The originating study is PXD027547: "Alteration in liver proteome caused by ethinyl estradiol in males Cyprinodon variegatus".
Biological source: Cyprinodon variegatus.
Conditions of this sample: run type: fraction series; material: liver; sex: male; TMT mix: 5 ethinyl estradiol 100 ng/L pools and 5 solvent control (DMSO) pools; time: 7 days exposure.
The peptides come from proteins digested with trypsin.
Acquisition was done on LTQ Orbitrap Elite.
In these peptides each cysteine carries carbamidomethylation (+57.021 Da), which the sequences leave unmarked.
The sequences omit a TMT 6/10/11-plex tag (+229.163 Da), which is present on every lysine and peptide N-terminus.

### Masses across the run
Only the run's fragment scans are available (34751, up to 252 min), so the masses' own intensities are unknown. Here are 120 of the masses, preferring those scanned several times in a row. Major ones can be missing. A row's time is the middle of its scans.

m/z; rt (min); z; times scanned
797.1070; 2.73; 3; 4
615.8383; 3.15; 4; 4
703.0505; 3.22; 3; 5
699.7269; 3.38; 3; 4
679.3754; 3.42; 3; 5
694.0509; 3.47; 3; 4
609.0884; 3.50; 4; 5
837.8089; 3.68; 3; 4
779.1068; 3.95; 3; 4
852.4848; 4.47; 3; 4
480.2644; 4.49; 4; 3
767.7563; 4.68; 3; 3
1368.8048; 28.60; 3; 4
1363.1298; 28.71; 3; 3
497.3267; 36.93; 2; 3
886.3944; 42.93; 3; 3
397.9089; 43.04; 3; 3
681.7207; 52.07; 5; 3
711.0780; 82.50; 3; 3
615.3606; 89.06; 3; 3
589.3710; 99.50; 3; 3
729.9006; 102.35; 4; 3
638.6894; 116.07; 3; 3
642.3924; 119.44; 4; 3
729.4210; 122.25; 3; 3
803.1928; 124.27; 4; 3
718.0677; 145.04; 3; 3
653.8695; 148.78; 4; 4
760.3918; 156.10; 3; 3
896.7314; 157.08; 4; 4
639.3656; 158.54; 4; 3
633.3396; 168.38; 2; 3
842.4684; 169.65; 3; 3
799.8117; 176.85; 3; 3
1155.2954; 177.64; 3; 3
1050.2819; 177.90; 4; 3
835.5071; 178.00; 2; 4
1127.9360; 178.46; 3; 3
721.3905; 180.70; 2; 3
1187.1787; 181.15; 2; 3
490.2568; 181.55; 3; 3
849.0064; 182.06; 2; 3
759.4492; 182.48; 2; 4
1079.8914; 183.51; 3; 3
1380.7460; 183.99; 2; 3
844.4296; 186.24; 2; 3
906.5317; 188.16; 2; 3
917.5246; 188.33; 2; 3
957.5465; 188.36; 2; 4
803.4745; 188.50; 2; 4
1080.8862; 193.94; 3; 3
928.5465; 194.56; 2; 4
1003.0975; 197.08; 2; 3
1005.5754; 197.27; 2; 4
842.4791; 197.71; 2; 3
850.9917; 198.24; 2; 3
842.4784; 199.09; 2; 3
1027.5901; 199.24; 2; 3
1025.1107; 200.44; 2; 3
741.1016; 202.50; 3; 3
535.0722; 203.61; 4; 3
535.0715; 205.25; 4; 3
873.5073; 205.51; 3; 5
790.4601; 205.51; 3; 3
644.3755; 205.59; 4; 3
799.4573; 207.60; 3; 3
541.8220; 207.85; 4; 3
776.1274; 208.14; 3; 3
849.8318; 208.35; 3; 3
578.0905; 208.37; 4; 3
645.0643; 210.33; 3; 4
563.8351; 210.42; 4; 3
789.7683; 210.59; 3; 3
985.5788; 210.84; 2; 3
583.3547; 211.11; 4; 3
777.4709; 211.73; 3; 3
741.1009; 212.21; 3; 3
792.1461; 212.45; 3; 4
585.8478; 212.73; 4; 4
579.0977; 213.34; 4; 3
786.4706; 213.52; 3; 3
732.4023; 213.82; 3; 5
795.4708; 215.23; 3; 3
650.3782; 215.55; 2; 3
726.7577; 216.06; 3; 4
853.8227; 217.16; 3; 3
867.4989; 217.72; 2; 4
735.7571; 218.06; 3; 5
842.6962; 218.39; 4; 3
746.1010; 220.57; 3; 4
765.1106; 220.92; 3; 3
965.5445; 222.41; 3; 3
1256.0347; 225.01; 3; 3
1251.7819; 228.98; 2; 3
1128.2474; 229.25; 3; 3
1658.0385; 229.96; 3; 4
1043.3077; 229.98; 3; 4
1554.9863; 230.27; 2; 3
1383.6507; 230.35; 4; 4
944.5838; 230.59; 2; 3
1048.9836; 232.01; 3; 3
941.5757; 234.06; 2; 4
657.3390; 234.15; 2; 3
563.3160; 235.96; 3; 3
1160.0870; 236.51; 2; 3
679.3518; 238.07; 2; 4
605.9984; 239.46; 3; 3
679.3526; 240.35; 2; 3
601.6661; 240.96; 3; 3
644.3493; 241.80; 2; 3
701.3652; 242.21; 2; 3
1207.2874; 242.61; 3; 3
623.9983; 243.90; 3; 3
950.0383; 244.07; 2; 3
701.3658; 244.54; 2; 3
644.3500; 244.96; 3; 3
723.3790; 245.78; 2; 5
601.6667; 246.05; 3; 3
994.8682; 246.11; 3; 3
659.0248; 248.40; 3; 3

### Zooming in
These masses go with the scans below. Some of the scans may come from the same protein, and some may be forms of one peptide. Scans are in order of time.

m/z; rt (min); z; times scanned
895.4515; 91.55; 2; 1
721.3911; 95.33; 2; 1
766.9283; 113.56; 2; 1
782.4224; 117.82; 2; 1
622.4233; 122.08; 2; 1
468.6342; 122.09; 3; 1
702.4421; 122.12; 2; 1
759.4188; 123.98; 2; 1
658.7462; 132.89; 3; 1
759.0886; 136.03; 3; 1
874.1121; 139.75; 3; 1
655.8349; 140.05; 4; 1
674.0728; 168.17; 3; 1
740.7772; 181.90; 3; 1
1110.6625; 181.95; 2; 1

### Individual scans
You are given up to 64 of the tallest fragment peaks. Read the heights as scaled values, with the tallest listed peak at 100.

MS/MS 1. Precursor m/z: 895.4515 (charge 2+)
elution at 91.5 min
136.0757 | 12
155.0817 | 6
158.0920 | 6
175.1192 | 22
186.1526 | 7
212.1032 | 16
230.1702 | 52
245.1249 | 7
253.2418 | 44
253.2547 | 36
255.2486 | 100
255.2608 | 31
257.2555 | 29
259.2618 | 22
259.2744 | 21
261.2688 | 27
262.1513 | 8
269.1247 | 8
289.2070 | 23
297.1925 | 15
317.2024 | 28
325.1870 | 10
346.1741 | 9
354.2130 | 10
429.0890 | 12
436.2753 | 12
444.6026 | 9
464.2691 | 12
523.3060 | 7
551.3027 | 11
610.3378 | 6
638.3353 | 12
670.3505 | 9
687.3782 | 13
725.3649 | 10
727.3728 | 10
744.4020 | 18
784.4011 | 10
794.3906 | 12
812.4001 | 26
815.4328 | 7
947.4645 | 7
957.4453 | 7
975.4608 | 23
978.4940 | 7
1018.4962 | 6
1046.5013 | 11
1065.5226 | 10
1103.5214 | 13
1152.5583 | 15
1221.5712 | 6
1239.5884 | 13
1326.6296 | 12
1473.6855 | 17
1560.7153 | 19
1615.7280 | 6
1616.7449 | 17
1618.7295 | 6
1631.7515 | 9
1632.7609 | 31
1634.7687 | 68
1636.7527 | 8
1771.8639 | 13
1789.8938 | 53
Top candidate: SFSSSSYAGPGGITSR [0.99]
Source protein: Keratin 8 (A0A3Q2DAH1) (or a close relative)
Explained peaks: 136.0757 imm. Y, 158.0920 y1-NH3, 175.1192 y1, 212.1032 GPG internal, 230.1702 tag ion, 245.1249 y2-NH3, 262.1513 y2, 269.1247 GPGG internal, 289.2070 a1, 317.2024 b1, 325.1870 PGGI internal, 346.1741 y3-NH3, 436.2753 a2, 464.2691 b2, 523.3060 a3, 551.3027 b3, 610.3378 a4, 638.3353 b4, 670.3505 y7-NH3, 687.3782 y7, 725.3649 b5, 727.3728 y8-NH3, 744.4020 y8, 784.4011 a6, 794.3906 b6-H2O, 812.4001 b6, 815.4328 y9, 947.4645 a7, 957.4453 b7-H2O, 975.4608 b7, 978.4940 y10, 1046.5013 b8, 1065.5226 y11, 1103.5214 b9, 1152.5583 y12, 1221.5712 y13-H2O, 1239.5884 y13, 1326.6296 y14, 1473.6855 y15, 1789.8938 prec

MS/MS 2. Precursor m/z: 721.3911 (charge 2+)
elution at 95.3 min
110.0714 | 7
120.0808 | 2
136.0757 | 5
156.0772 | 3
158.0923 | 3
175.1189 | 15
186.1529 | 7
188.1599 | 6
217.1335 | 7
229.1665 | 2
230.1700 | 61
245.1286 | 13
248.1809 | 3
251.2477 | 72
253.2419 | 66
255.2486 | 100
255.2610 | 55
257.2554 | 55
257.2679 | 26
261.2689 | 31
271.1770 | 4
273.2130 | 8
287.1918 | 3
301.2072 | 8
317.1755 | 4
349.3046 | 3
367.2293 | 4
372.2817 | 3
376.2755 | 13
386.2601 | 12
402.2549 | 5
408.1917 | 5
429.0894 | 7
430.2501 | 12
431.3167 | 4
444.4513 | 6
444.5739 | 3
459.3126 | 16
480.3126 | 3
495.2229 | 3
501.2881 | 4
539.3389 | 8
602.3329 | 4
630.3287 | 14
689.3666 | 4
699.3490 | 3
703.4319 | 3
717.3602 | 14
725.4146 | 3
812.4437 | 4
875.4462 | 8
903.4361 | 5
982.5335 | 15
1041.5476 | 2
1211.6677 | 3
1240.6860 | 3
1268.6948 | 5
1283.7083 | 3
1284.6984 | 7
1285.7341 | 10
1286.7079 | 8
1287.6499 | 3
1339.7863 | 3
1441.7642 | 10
Top candidate: AEAESWYK [0.90]
Source protein: Keratin 8 (A0A3Q2DAH1) (or a close relative)
Explained peaks: 136.0757 imm. Y, 230.1700 tag ion, 273.2130 a1, 301.2072 b1, 376.2755 y1, 402.2549 a2, 430.2501 b2, 501.2881 b3, 539.3389 y2, 602.3329 a4, 630.3287 b4, 689.3666 a5, 699.3490 b5-H2O, 717.3602 b5, 725.4146 y3, 812.4437 y4, 875.4462 a6, 903.4361 b6, 1441.7642 prec

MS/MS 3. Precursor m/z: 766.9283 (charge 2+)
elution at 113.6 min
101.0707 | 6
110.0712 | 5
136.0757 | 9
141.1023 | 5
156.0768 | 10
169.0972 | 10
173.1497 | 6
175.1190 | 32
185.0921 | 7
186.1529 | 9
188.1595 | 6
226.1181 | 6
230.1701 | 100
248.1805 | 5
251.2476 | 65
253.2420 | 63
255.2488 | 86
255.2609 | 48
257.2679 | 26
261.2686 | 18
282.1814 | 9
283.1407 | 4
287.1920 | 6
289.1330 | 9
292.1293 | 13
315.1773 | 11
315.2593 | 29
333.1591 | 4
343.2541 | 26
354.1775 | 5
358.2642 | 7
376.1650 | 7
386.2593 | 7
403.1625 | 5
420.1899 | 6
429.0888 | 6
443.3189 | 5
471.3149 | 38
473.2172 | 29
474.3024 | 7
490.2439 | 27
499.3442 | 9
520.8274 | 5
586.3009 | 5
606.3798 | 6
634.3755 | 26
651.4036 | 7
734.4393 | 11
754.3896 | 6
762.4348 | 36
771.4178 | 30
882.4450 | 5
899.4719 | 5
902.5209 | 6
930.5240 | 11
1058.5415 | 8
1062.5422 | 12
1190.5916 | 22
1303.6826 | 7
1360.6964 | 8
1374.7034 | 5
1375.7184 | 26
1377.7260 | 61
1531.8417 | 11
Top candidate: IQYQPALPSMR [0.99]
Source protein: Amine oxidase (A0A3Q2EA73)
Explained peaks: 101.0707 imm. Q, 136.0757 imm. Y, 175.1190 y1, 230.1701 tag ion, 282.1814 PAL internal, 289.1330 y2-NH3, 315.2593 a1, 343.2541 b1, 376.1650 y3-NH3, 420.1899 QYQ internal, 443.3189 a2, 471.3149 b2, 473.2172 y4-NH3, 490.2439 y4, 586.3009 y5-NH3, 606.3798 a3, 634.3755 b3, 734.4393 a4, 754.3896 y7-NH3, 762.4348 b4, 771.4178 y7, 882.4450 y8-NH3, 899.4719 y8, 930.5240 b6, 1062.5422 y9, 1190.5916 y10

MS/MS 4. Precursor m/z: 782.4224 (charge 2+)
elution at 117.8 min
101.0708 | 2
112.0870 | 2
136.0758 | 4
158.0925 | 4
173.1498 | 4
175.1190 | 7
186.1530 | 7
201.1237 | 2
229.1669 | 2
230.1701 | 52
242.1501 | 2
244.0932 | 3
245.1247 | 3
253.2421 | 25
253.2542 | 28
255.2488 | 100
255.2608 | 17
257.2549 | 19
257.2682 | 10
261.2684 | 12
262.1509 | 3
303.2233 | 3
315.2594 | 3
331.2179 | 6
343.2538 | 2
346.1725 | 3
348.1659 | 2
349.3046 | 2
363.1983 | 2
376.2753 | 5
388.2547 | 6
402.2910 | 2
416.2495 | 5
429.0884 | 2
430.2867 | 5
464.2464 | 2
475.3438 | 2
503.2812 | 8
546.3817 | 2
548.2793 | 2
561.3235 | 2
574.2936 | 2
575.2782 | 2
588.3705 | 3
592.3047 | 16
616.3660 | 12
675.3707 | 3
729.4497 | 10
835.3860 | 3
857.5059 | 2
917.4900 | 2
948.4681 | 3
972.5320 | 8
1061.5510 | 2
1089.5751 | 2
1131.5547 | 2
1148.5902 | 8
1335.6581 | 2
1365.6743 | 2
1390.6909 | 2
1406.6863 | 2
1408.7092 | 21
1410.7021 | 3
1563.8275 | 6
Top candidate: WSLLQDQTTSR [0.99]
Source protein: a variant or close relative of Keratin 8 (A0A3Q2DAH1)
Explained peaks: 101.0708 imm. Q, 112.0870 imm. R-NH3, 158.0925 y1-NH3, 175.1190 y1, 230.1701 tag ion, 245.1247 y2-NH3, 262.1509 y2, 346.1725 y3-NH3, 363.1983 y3, 388.2547 a1, 416.2495 b1, 464.2464 y4, 503.2812 b2, 574.2936 y5-H2O, 575.2782 y5-NH3, 588.3705 a3, 592.3047 y5, 616.3660 b3, 729.4497 b4, 835.3860 y7, 857.5059 b5, 948.4681 y8, 972.5320 b6, 1061.5510 y9, 1131.5547 y10-NH3, 1148.5902 y10, 1563.8275 prec

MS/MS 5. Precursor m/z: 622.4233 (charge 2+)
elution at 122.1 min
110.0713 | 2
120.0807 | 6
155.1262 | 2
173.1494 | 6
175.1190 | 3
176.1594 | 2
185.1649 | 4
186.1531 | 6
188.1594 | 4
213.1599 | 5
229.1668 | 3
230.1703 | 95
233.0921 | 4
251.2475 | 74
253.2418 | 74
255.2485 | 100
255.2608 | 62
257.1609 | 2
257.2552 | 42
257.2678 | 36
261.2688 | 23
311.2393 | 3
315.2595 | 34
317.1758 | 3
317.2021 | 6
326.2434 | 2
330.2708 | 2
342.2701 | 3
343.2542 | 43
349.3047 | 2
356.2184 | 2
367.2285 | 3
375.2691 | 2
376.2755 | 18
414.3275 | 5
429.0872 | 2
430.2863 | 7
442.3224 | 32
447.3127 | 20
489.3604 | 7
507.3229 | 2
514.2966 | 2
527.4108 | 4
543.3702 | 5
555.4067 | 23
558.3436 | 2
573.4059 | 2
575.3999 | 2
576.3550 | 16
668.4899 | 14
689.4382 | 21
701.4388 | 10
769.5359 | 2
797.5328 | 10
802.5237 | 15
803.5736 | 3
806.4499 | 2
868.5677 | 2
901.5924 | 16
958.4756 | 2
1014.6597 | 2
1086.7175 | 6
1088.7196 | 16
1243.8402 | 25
Top candidate: IVILEAK [0.99]
Source protein: Amine oxidase (A0A3Q2EA73)
Explained peaks: 230.1703 tag ion, 315.2595 a1, 326.2434 VIL internal, 343.2542 b1, 356.2184 ILE internal, 376.2755 y1, 414.3275 a2, 430.2863 y2-NH3, 442.3224 b2, 447.3127 y2, 527.4108 a3, 555.4067 b3, 558.3436 y3-H2O, 576.3550 y3, 668.4899 b4, 689.4382 y4, 769.5359 a5, 797.5328 b5, 802.5237 y5, 868.5677 b6, 901.5924 y6, 1243.8402 prec

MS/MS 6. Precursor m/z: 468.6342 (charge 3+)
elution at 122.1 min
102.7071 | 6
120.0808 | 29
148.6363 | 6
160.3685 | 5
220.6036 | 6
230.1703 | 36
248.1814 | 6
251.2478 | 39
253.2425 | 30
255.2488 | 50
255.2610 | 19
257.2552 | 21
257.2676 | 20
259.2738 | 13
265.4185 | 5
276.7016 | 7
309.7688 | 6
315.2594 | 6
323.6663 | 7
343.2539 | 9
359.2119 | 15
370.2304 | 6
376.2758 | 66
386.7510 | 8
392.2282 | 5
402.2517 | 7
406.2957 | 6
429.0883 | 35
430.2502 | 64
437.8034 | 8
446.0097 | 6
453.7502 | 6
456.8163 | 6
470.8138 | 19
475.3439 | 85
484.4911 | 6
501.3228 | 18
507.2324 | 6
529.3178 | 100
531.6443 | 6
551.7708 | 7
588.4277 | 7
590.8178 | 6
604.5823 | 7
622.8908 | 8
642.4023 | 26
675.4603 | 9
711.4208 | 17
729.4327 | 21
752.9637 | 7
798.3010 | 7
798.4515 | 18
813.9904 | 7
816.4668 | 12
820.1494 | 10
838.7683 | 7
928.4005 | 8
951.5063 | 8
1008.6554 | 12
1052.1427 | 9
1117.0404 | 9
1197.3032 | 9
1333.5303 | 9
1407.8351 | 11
Top candidate: EAVLSSLVK [0.99]
Source protein: Amine oxidase (A0A3Q2EA73)
Explained peaks: 230.1703 tag ion, 359.2119 b1, 376.2758 y1, 402.2517 a2, 430.2502 b2, 475.3439 y2, 501.3228 a3, 529.3178 b3, 588.4277 y3, 642.4023 b4, 675.4603 y4, 711.4208 b5-H2O, 729.4327 b5, 798.4515 b6-H2O, 816.4668 b6

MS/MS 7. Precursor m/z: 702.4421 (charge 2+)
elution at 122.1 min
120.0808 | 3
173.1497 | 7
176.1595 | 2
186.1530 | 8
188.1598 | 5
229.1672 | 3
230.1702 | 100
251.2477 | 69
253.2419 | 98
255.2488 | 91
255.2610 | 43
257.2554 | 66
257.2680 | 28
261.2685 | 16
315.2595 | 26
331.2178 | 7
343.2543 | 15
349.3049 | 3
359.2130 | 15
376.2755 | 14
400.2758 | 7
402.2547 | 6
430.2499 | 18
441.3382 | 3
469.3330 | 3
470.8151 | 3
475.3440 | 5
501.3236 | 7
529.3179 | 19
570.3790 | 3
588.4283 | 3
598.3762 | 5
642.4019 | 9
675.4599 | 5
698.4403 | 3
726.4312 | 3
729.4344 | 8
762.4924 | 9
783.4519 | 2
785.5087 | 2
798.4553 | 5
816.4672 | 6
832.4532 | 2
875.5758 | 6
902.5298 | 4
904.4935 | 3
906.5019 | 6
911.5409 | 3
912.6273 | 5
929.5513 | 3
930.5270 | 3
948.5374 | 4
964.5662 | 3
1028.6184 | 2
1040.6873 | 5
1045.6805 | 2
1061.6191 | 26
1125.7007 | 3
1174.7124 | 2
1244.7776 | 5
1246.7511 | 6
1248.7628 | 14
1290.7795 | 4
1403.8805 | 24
The same neutral mass as scan 6, at another charge and at about the same time. Shared peaks include that scan's b3, b4, b5, b6, y1, y2, y3 and y4.
Top candidate: EAVLSSLVK [0.90]
Source protein: Amine oxidase (A0A3Q2EA73)
Explained peaks: 230.1702 tag ion, 331.2178 a1, 359.2130 b1, 376.2755 y1, 402.2547 a2, 430.2499 b2, 475.3440 y2, 501.3236 a3, 529.3179 b3, 588.4283 y3, 642.4019 b4, 675.4599 y4, 729.4344 b5, 762.4924 y5, 798.4553 b6-H2O, 816.4672 b6, 875.5758 y6, 911.5409 b7-H2O, 929.5513 b7, 1028.6184 b8, 1045.6805 y8, 1403.8805 prec

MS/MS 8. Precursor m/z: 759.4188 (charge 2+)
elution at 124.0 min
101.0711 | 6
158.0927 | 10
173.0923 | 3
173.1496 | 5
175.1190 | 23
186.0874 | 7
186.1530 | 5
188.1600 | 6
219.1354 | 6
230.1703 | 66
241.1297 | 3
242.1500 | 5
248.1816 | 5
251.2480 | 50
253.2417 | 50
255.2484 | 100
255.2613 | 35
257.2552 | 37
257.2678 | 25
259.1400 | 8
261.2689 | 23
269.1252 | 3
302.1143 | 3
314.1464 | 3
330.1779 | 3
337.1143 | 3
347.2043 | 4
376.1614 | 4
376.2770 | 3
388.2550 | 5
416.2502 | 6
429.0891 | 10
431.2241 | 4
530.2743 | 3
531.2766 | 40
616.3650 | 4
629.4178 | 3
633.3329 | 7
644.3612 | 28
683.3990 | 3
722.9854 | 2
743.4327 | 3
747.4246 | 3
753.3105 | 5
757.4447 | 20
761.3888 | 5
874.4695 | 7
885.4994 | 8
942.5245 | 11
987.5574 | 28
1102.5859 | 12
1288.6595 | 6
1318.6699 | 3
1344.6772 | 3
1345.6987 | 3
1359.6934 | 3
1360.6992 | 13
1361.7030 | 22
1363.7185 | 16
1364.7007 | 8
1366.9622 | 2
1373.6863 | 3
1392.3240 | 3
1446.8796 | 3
Top candidate: WN(+0.98)LLQGQTATR [0.99]
Source protein: Keratin 8 (A0A3Q2DAH1) (or a close relative)
Explained peaks: 101.0711 imm. Q, 158.0927 y1-NH3, 175.1190 y1, 230.1703 tag ion, 259.1400 y2-NH3, 314.1464 QGQ internal, 330.1779 y3-NH3, 347.2043 y3, 388.2550 a1, 416.2502 b1, 431.2241 y4-NH3, 531.2766 b2, 616.3650 a3, 633.3329 y6, 644.3612 b3, 757.4447 b4, 761.3888 y7, 874.4695 y8, 885.4994 b5, 942.5245 b6, 987.5574 y9, 1102.5859 y10

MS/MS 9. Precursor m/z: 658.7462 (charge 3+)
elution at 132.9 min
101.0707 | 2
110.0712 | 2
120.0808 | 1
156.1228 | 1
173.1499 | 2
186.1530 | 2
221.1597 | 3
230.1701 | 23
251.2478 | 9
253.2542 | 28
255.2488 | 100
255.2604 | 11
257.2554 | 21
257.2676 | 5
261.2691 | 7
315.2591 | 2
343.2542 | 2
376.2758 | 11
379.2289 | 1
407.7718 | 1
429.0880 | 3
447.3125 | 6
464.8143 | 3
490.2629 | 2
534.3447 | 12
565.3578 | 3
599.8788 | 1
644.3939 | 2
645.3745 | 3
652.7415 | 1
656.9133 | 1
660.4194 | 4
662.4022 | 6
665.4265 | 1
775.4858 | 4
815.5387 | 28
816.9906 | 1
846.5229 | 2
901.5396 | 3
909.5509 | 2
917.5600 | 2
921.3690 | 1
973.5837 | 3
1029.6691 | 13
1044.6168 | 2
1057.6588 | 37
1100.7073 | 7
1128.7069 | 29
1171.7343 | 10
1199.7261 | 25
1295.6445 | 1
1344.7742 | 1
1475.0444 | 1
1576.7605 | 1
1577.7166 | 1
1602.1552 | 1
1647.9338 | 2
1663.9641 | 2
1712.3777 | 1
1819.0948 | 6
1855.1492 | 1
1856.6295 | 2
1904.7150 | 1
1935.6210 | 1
Top candidate: IKDLEAALQSAK [0.99]
Source protein: a variant or close relative of Keratin 8 (A0A3Q2DAH1)
Explained peaks: 101.0707 imm. Q, 230.1701 tag ion, 315.2591 a1, 343.2542 b1, 376.2758 y1, 447.3125 y2, 464.8143 b4++, 534.3447 y3, 644.3939 y4-H2O, 645.3745 y4-NH3, 652.7415 prec-H2O+++, 656.9133 b8++, 662.4022 y4, 775.4858 y5, 815.5387 b3, 846.5229 y6, 917.5600 y7, 1029.6691 a5, 1057.6588 b5, 1100.7073 a6, 1128.7069 b6, 1199.7261 b7

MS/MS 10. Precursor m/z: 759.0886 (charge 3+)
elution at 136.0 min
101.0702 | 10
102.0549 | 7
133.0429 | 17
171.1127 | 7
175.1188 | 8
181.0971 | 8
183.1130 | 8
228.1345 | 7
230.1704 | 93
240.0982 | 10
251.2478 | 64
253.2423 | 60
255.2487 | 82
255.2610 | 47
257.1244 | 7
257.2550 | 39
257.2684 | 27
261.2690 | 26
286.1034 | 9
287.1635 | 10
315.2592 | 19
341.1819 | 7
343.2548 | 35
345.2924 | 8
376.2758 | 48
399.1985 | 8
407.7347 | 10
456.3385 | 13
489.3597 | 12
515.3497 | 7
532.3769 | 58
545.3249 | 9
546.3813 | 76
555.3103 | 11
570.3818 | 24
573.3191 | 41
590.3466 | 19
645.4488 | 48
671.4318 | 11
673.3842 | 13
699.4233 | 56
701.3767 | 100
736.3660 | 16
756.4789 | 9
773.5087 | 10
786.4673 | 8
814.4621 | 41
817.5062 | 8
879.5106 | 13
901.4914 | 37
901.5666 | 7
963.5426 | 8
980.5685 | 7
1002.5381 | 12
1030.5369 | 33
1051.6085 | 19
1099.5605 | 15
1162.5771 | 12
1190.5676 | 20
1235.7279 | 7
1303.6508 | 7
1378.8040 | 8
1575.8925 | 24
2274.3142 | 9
Top candidate: GGTQQLSECLAQQVGLK [0.99]
Source protein: Amine oxidase (A0A3Q2EA73)
Explained peaks: 101.0702 imm. Q, 102.0549 imm. E, 133.0429 imm. C(cam), 230.1704 tag ion, 376.2758 y1, 489.3597 y2, 545.3249 a4, 546.3813 y3, 555.3103 b4-H2O, 573.3191 b4, 645.4488 y4, 673.3842 a5, 701.3767 b5, 756.4789 y5-NH3, 773.5087 y5, 786.4673 a6, 814.4621 b6, 901.4914 b7, 901.5666 y6, 1002.5381 a8, 1030.5369 b8, 1162.5771 a9, 1190.5676 b9, 1303.6508 b10

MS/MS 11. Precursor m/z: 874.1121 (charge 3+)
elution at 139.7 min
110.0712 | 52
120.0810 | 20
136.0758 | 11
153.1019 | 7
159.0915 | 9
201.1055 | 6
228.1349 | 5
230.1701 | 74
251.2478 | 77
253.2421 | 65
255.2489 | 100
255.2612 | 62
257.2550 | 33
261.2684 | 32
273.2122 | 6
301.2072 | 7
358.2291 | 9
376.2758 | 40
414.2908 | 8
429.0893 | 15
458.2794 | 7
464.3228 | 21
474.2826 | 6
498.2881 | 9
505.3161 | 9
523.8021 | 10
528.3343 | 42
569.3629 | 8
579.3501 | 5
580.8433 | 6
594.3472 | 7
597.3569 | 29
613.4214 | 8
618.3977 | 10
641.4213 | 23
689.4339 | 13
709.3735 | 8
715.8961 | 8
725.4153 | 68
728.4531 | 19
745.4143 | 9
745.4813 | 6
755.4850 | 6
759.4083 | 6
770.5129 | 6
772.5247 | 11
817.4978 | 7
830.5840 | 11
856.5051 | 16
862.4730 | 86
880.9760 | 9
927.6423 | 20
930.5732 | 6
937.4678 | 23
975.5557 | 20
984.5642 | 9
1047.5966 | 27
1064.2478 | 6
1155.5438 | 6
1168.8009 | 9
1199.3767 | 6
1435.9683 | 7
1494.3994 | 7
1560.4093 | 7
Top candidate: AINISQQSTSYGGFPMDSMK [0.99]
Source protein: Keratin 8 (A0A3Q2DAH1) (or a close relative)
Explained peaks: 120.0810 imm. F, 136.0758 imm. Y, 230.1701 tag ion, 273.2122 a1, 301.2072 b1, 376.2758 y1, 414.2908 b2, 528.3343 b3, 594.3472 y3, 613.4214 a4, 641.4213 b4, 709.3735 y4, 728.4531 b5, 856.5051 b6, 937.4678 y6, 984.5642 b7

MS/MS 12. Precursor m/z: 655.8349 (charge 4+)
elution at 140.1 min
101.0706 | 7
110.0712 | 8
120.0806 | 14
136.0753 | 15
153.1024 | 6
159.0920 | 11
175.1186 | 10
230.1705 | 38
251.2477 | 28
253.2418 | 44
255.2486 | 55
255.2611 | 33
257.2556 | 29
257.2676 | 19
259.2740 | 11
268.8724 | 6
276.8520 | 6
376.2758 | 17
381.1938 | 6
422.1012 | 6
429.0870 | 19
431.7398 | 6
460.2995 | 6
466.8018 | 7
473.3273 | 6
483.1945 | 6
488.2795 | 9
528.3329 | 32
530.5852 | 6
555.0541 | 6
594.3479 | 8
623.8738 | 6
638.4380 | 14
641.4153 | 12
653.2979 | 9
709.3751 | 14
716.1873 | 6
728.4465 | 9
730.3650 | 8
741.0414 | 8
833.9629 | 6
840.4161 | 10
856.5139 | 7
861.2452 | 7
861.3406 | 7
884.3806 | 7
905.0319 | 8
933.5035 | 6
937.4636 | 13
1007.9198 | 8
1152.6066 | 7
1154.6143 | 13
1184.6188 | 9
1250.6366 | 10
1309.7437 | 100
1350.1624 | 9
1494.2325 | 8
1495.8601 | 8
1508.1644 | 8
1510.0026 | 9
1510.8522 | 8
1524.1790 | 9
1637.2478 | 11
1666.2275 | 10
The same neutral mass as scan 11, in a different charge state and at about the same time. Shared peaks include scan 11's b3, b4, b5, b6, y1, y3, y4 and y6.
Top candidate: AINISQQSTSYGGFPMDSMK [0.90]
Source protein: Keratin 8 (A0A3Q2DAH1) (or a close relative)
Explained peaks: 101.0706 imm. Q, 120.0806 imm. F, 136.0753 imm. Y, 230.1705 tag ion, 376.2758 y1, 528.3329 b3, 594.3479 y3, 641.4153 b4, 709.3751 y4, 728.4465 b5, 840.4161 y5, 856.5139 b6, 937.4636 y6

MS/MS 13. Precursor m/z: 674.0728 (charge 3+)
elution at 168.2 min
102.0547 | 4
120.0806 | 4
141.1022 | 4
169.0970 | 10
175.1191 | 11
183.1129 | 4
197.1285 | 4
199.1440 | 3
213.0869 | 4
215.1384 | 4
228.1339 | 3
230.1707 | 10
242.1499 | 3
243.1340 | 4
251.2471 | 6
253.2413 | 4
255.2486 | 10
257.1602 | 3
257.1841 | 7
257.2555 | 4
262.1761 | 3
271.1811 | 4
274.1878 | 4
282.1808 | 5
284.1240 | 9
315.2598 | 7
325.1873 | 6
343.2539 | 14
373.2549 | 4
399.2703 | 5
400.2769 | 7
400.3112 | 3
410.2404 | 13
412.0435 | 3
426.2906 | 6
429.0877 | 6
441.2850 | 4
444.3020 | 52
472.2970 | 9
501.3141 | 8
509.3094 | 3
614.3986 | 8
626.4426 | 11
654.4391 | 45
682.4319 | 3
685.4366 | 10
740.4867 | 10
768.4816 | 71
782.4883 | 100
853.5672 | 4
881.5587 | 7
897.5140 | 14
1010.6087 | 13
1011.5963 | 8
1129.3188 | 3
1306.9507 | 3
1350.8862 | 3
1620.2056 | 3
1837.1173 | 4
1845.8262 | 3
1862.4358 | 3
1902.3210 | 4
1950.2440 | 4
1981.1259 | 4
Top candidate: LTPLNLEIDPAIQVVR [0.99]
Source protein: Keratin 8 (A0A3Q2DAH1) (or a close relative)
Explained peaks: 102.0547 imm. E, 141.1022 PA-CO internal, 169.0970 PA internal, 175.1191 y1, 199.1440 VV internal, 213.0869 DP internal, 215.1384 LE-CO internal, 228.1339 LN internal, 230.1707 tag ion, 242.1499 IQ internal, 243.1340 LE internal, 257.1602 y2-NH3, 274.1878 y2, 282.1808 PAI internal, 284.1240 DPA internal, 315.2598 a1, 325.1873 PLN internal, 343.2539 b1, 373.2549 y3, 410.2404 PAIQ internal, 426.2906 b2-H2O, 444.3020 b2, 501.3141 y4, 509.3094 PAIQV internal, 614.3986 y5, 626.4426 a4, 654.4391 b4, 685.4366 y6, 740.4867 a5, 768.4816 b5, 782.4883 y7, 853.5672 a6, 881.5587 b6, 897.5140 y8, 1010.6087 b7

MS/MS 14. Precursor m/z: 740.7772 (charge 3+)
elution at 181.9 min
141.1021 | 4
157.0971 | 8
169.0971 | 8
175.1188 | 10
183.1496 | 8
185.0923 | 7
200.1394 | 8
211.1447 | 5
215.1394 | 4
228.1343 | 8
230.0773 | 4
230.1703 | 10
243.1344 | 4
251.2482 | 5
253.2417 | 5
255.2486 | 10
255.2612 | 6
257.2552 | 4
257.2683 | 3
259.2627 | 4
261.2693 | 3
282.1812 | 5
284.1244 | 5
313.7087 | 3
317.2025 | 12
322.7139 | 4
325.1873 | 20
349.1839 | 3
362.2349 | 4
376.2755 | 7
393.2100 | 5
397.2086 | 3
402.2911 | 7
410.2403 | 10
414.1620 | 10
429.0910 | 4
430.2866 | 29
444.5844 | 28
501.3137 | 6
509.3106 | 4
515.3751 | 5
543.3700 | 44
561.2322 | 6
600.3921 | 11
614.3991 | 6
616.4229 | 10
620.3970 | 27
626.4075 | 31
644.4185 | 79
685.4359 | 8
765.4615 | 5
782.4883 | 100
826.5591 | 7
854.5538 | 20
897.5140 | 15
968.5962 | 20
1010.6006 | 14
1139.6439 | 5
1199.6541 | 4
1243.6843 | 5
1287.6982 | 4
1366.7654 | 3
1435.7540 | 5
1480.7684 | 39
Relative to scan 13, the neutral mass is about 200.11 Da heavier. Shared peaks include that scan's y1, y4, y5, y6, y7 and y8. Moved by the same mass: scan 13's b1 to 543.3700 (b3 here), b2 to 644.4185 (b4 here), b4 to 854.5538 (b6 here), b5 to 968.5962 (b7 here).
Top candidate: SLLTPLNLEIDPAIQVVR [0.99]
Source protein: Keratin 8 (A0A3Q2DAH1) (or a close relative)
Explained peaks: 141.1021 PA-CO internal, 169.0971 PA internal, 175.1188 y1, 183.1496 PL-CO internal, 200.1394 LN-CO internal, 211.1447 PL internal, 215.1394 LT internal, 228.1343 LN internal, 230.1703 tag ion, 243.1344 LE internal, 282.1812 PAI internal, 284.1244 DPA internal, 317.2025 b1, 325.1873 PLN internal, 397.2086 IDPA internal, 402.2911 a2, 410.2403 PAIQ internal, 430.2866 b2, 501.3137 y4, 509.3106 PAIQV internal, 515.3751 a3, 543.3700 b3, 614.3991 y5, 616.4229 a4, 626.4075 b4-H2O, 644.4185 b4, 685.4359 y6, 765.4615 y7-NH3, 782.4883 y7, 826.5591 a6, 854.5538 b6, 897.5140 y8, 968.5962 b7, 1010.6006 y9, 1139.6439 y10, 1366.7654 y12

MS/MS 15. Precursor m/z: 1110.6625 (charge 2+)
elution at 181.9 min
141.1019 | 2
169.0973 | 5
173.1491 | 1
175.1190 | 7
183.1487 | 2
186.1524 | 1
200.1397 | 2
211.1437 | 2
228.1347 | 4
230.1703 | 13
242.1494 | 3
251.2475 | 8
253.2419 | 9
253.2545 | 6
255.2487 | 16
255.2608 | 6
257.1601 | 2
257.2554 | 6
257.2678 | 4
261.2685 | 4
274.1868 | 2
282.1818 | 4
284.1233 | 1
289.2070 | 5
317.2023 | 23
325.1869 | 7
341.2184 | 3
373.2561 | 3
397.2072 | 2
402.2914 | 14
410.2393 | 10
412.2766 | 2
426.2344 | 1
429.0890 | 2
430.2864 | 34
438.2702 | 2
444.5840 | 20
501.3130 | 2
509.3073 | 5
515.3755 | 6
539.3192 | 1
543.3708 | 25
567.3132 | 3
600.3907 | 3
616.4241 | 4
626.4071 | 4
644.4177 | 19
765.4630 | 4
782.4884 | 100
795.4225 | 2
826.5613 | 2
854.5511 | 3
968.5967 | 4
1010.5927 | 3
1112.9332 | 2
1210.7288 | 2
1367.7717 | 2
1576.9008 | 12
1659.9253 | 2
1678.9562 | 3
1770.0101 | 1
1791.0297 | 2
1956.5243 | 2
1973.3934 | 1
The same neutral mass as scan 14, in a different charge state and at about the same time. The peaks in common include that scan's b3, b4, b6, b7, y1, y4, y7 and y9.
Top candidate: SLLTPLNLEIDPAIQVVR [0.99]
Source protein: Keratin 8 (A0A3Q2DAH1) (or a close relative)
Explained peaks: 141.1019 PA-CO internal, 169.0973 PA internal, 175.1190 y1, 183.1487 PL-CO internal, 200.1397 LN-CO internal, 211.1437 PL internal, 228.1347 LN internal, 230.1703 tag ion, 242.1494 IQ internal, 257.1601 y2-NH3, 274.1868 y2, 282.1818 PAI internal, 284.1233 DPA internal, 289.2070 a1, 317.2023 b1, 325.1869 PLN internal, 341.2184 LNL internal, 373.2561 y3, 397.2072 IDPA internal, 402.2914 a2, 410.2393 PAIQ internal, 412.2766 b2-H2O, 426.2344 TPLN internal, 430.2864 b2, 438.2702 PLNL internal, 501.3130 y4, 509.3073 PAIQV internal, 515.3755 a3, 543.3708 b3, 567.3132 PLNLE internal, 616.4241 a4, 626.4071 b4-H2O, 644.4177 b4, 765.4630 y7-NH3, 782.4884 y7, 826.5613 a6, 854.5511 b6, 968.5967 b7, 1010.5927 y9, 1210.7288 b9, 1576.9008 y14, 1791.0297 y16

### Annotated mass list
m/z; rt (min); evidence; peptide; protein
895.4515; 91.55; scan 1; SFSSSSYAGPGGITSR; Keratin 8 (A0A3Q2DAH1) (or a close relative)
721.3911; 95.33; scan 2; AEAESWYK; Keratin 8 (A0A3Q2DAH1) (or a close relative)
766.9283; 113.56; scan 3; IQYQPALPSMR; Amine oxidase (A0A3Q2EA73)
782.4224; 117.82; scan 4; WSLLQDQTTSR; a variant or close relative of Keratin 8 (A0A3Q2DAH1)
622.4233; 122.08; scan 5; IVILEAK; Amine oxidase (A0A3Q2EA73)
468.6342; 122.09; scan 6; EAVLSSLVK; Amine oxidase (A0A3Q2EA73)
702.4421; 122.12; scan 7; EAVLSSLVK; Amine oxidase (A0A3Q2EA73)
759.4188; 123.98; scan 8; WN(+0.98)LLQGQTATR; Keratin 8 (A0A3Q2DAH1) (or a close relative)
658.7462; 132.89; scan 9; IKDLEAALQSAK; a variant or close relative of Keratin 8 (A0A3Q2DAH1)
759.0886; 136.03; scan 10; GGTQQLSECLAQQVGLK; Amine oxidase (A0A3Q2EA73)
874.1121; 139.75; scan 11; AINISQQSTSYGGFPMDSMK; Keratin 8 (A0A3Q2DAH1) (or a close relative)
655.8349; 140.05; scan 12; AINISQQSTSYGGFPMDSMK; Keratin 8 (A0A3Q2DAH1) (or a close relative)
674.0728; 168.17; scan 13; LTPLNLEIDPAIQVVR; Keratin 8 (A0A3Q2DAH1) (or a close relative)
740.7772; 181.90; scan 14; SLLTPLNLEIDPAIQVVR; Keratin 8 (A0A3Q2DAH1) (or a close relative)
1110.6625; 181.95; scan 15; SLLTPLNLEIDPAIQVVR; Keratin 8 (A0A3Q2DAH1) (or a close relative)

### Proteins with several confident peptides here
- Scans 1, 2, 4, 8, 9, 11, 12, 13, 14 and 15: 8 peptides of Keratin 8 (A0A3Q2DAH1) or of its close relatives.
- Scans 3, 5, 6, 7 and 10: 4 peptides of Amine oxidase (A0A3Q2EA73). These scans cover residues 33-39, 221-237, 281-291 and 371-379 of its 533 residues.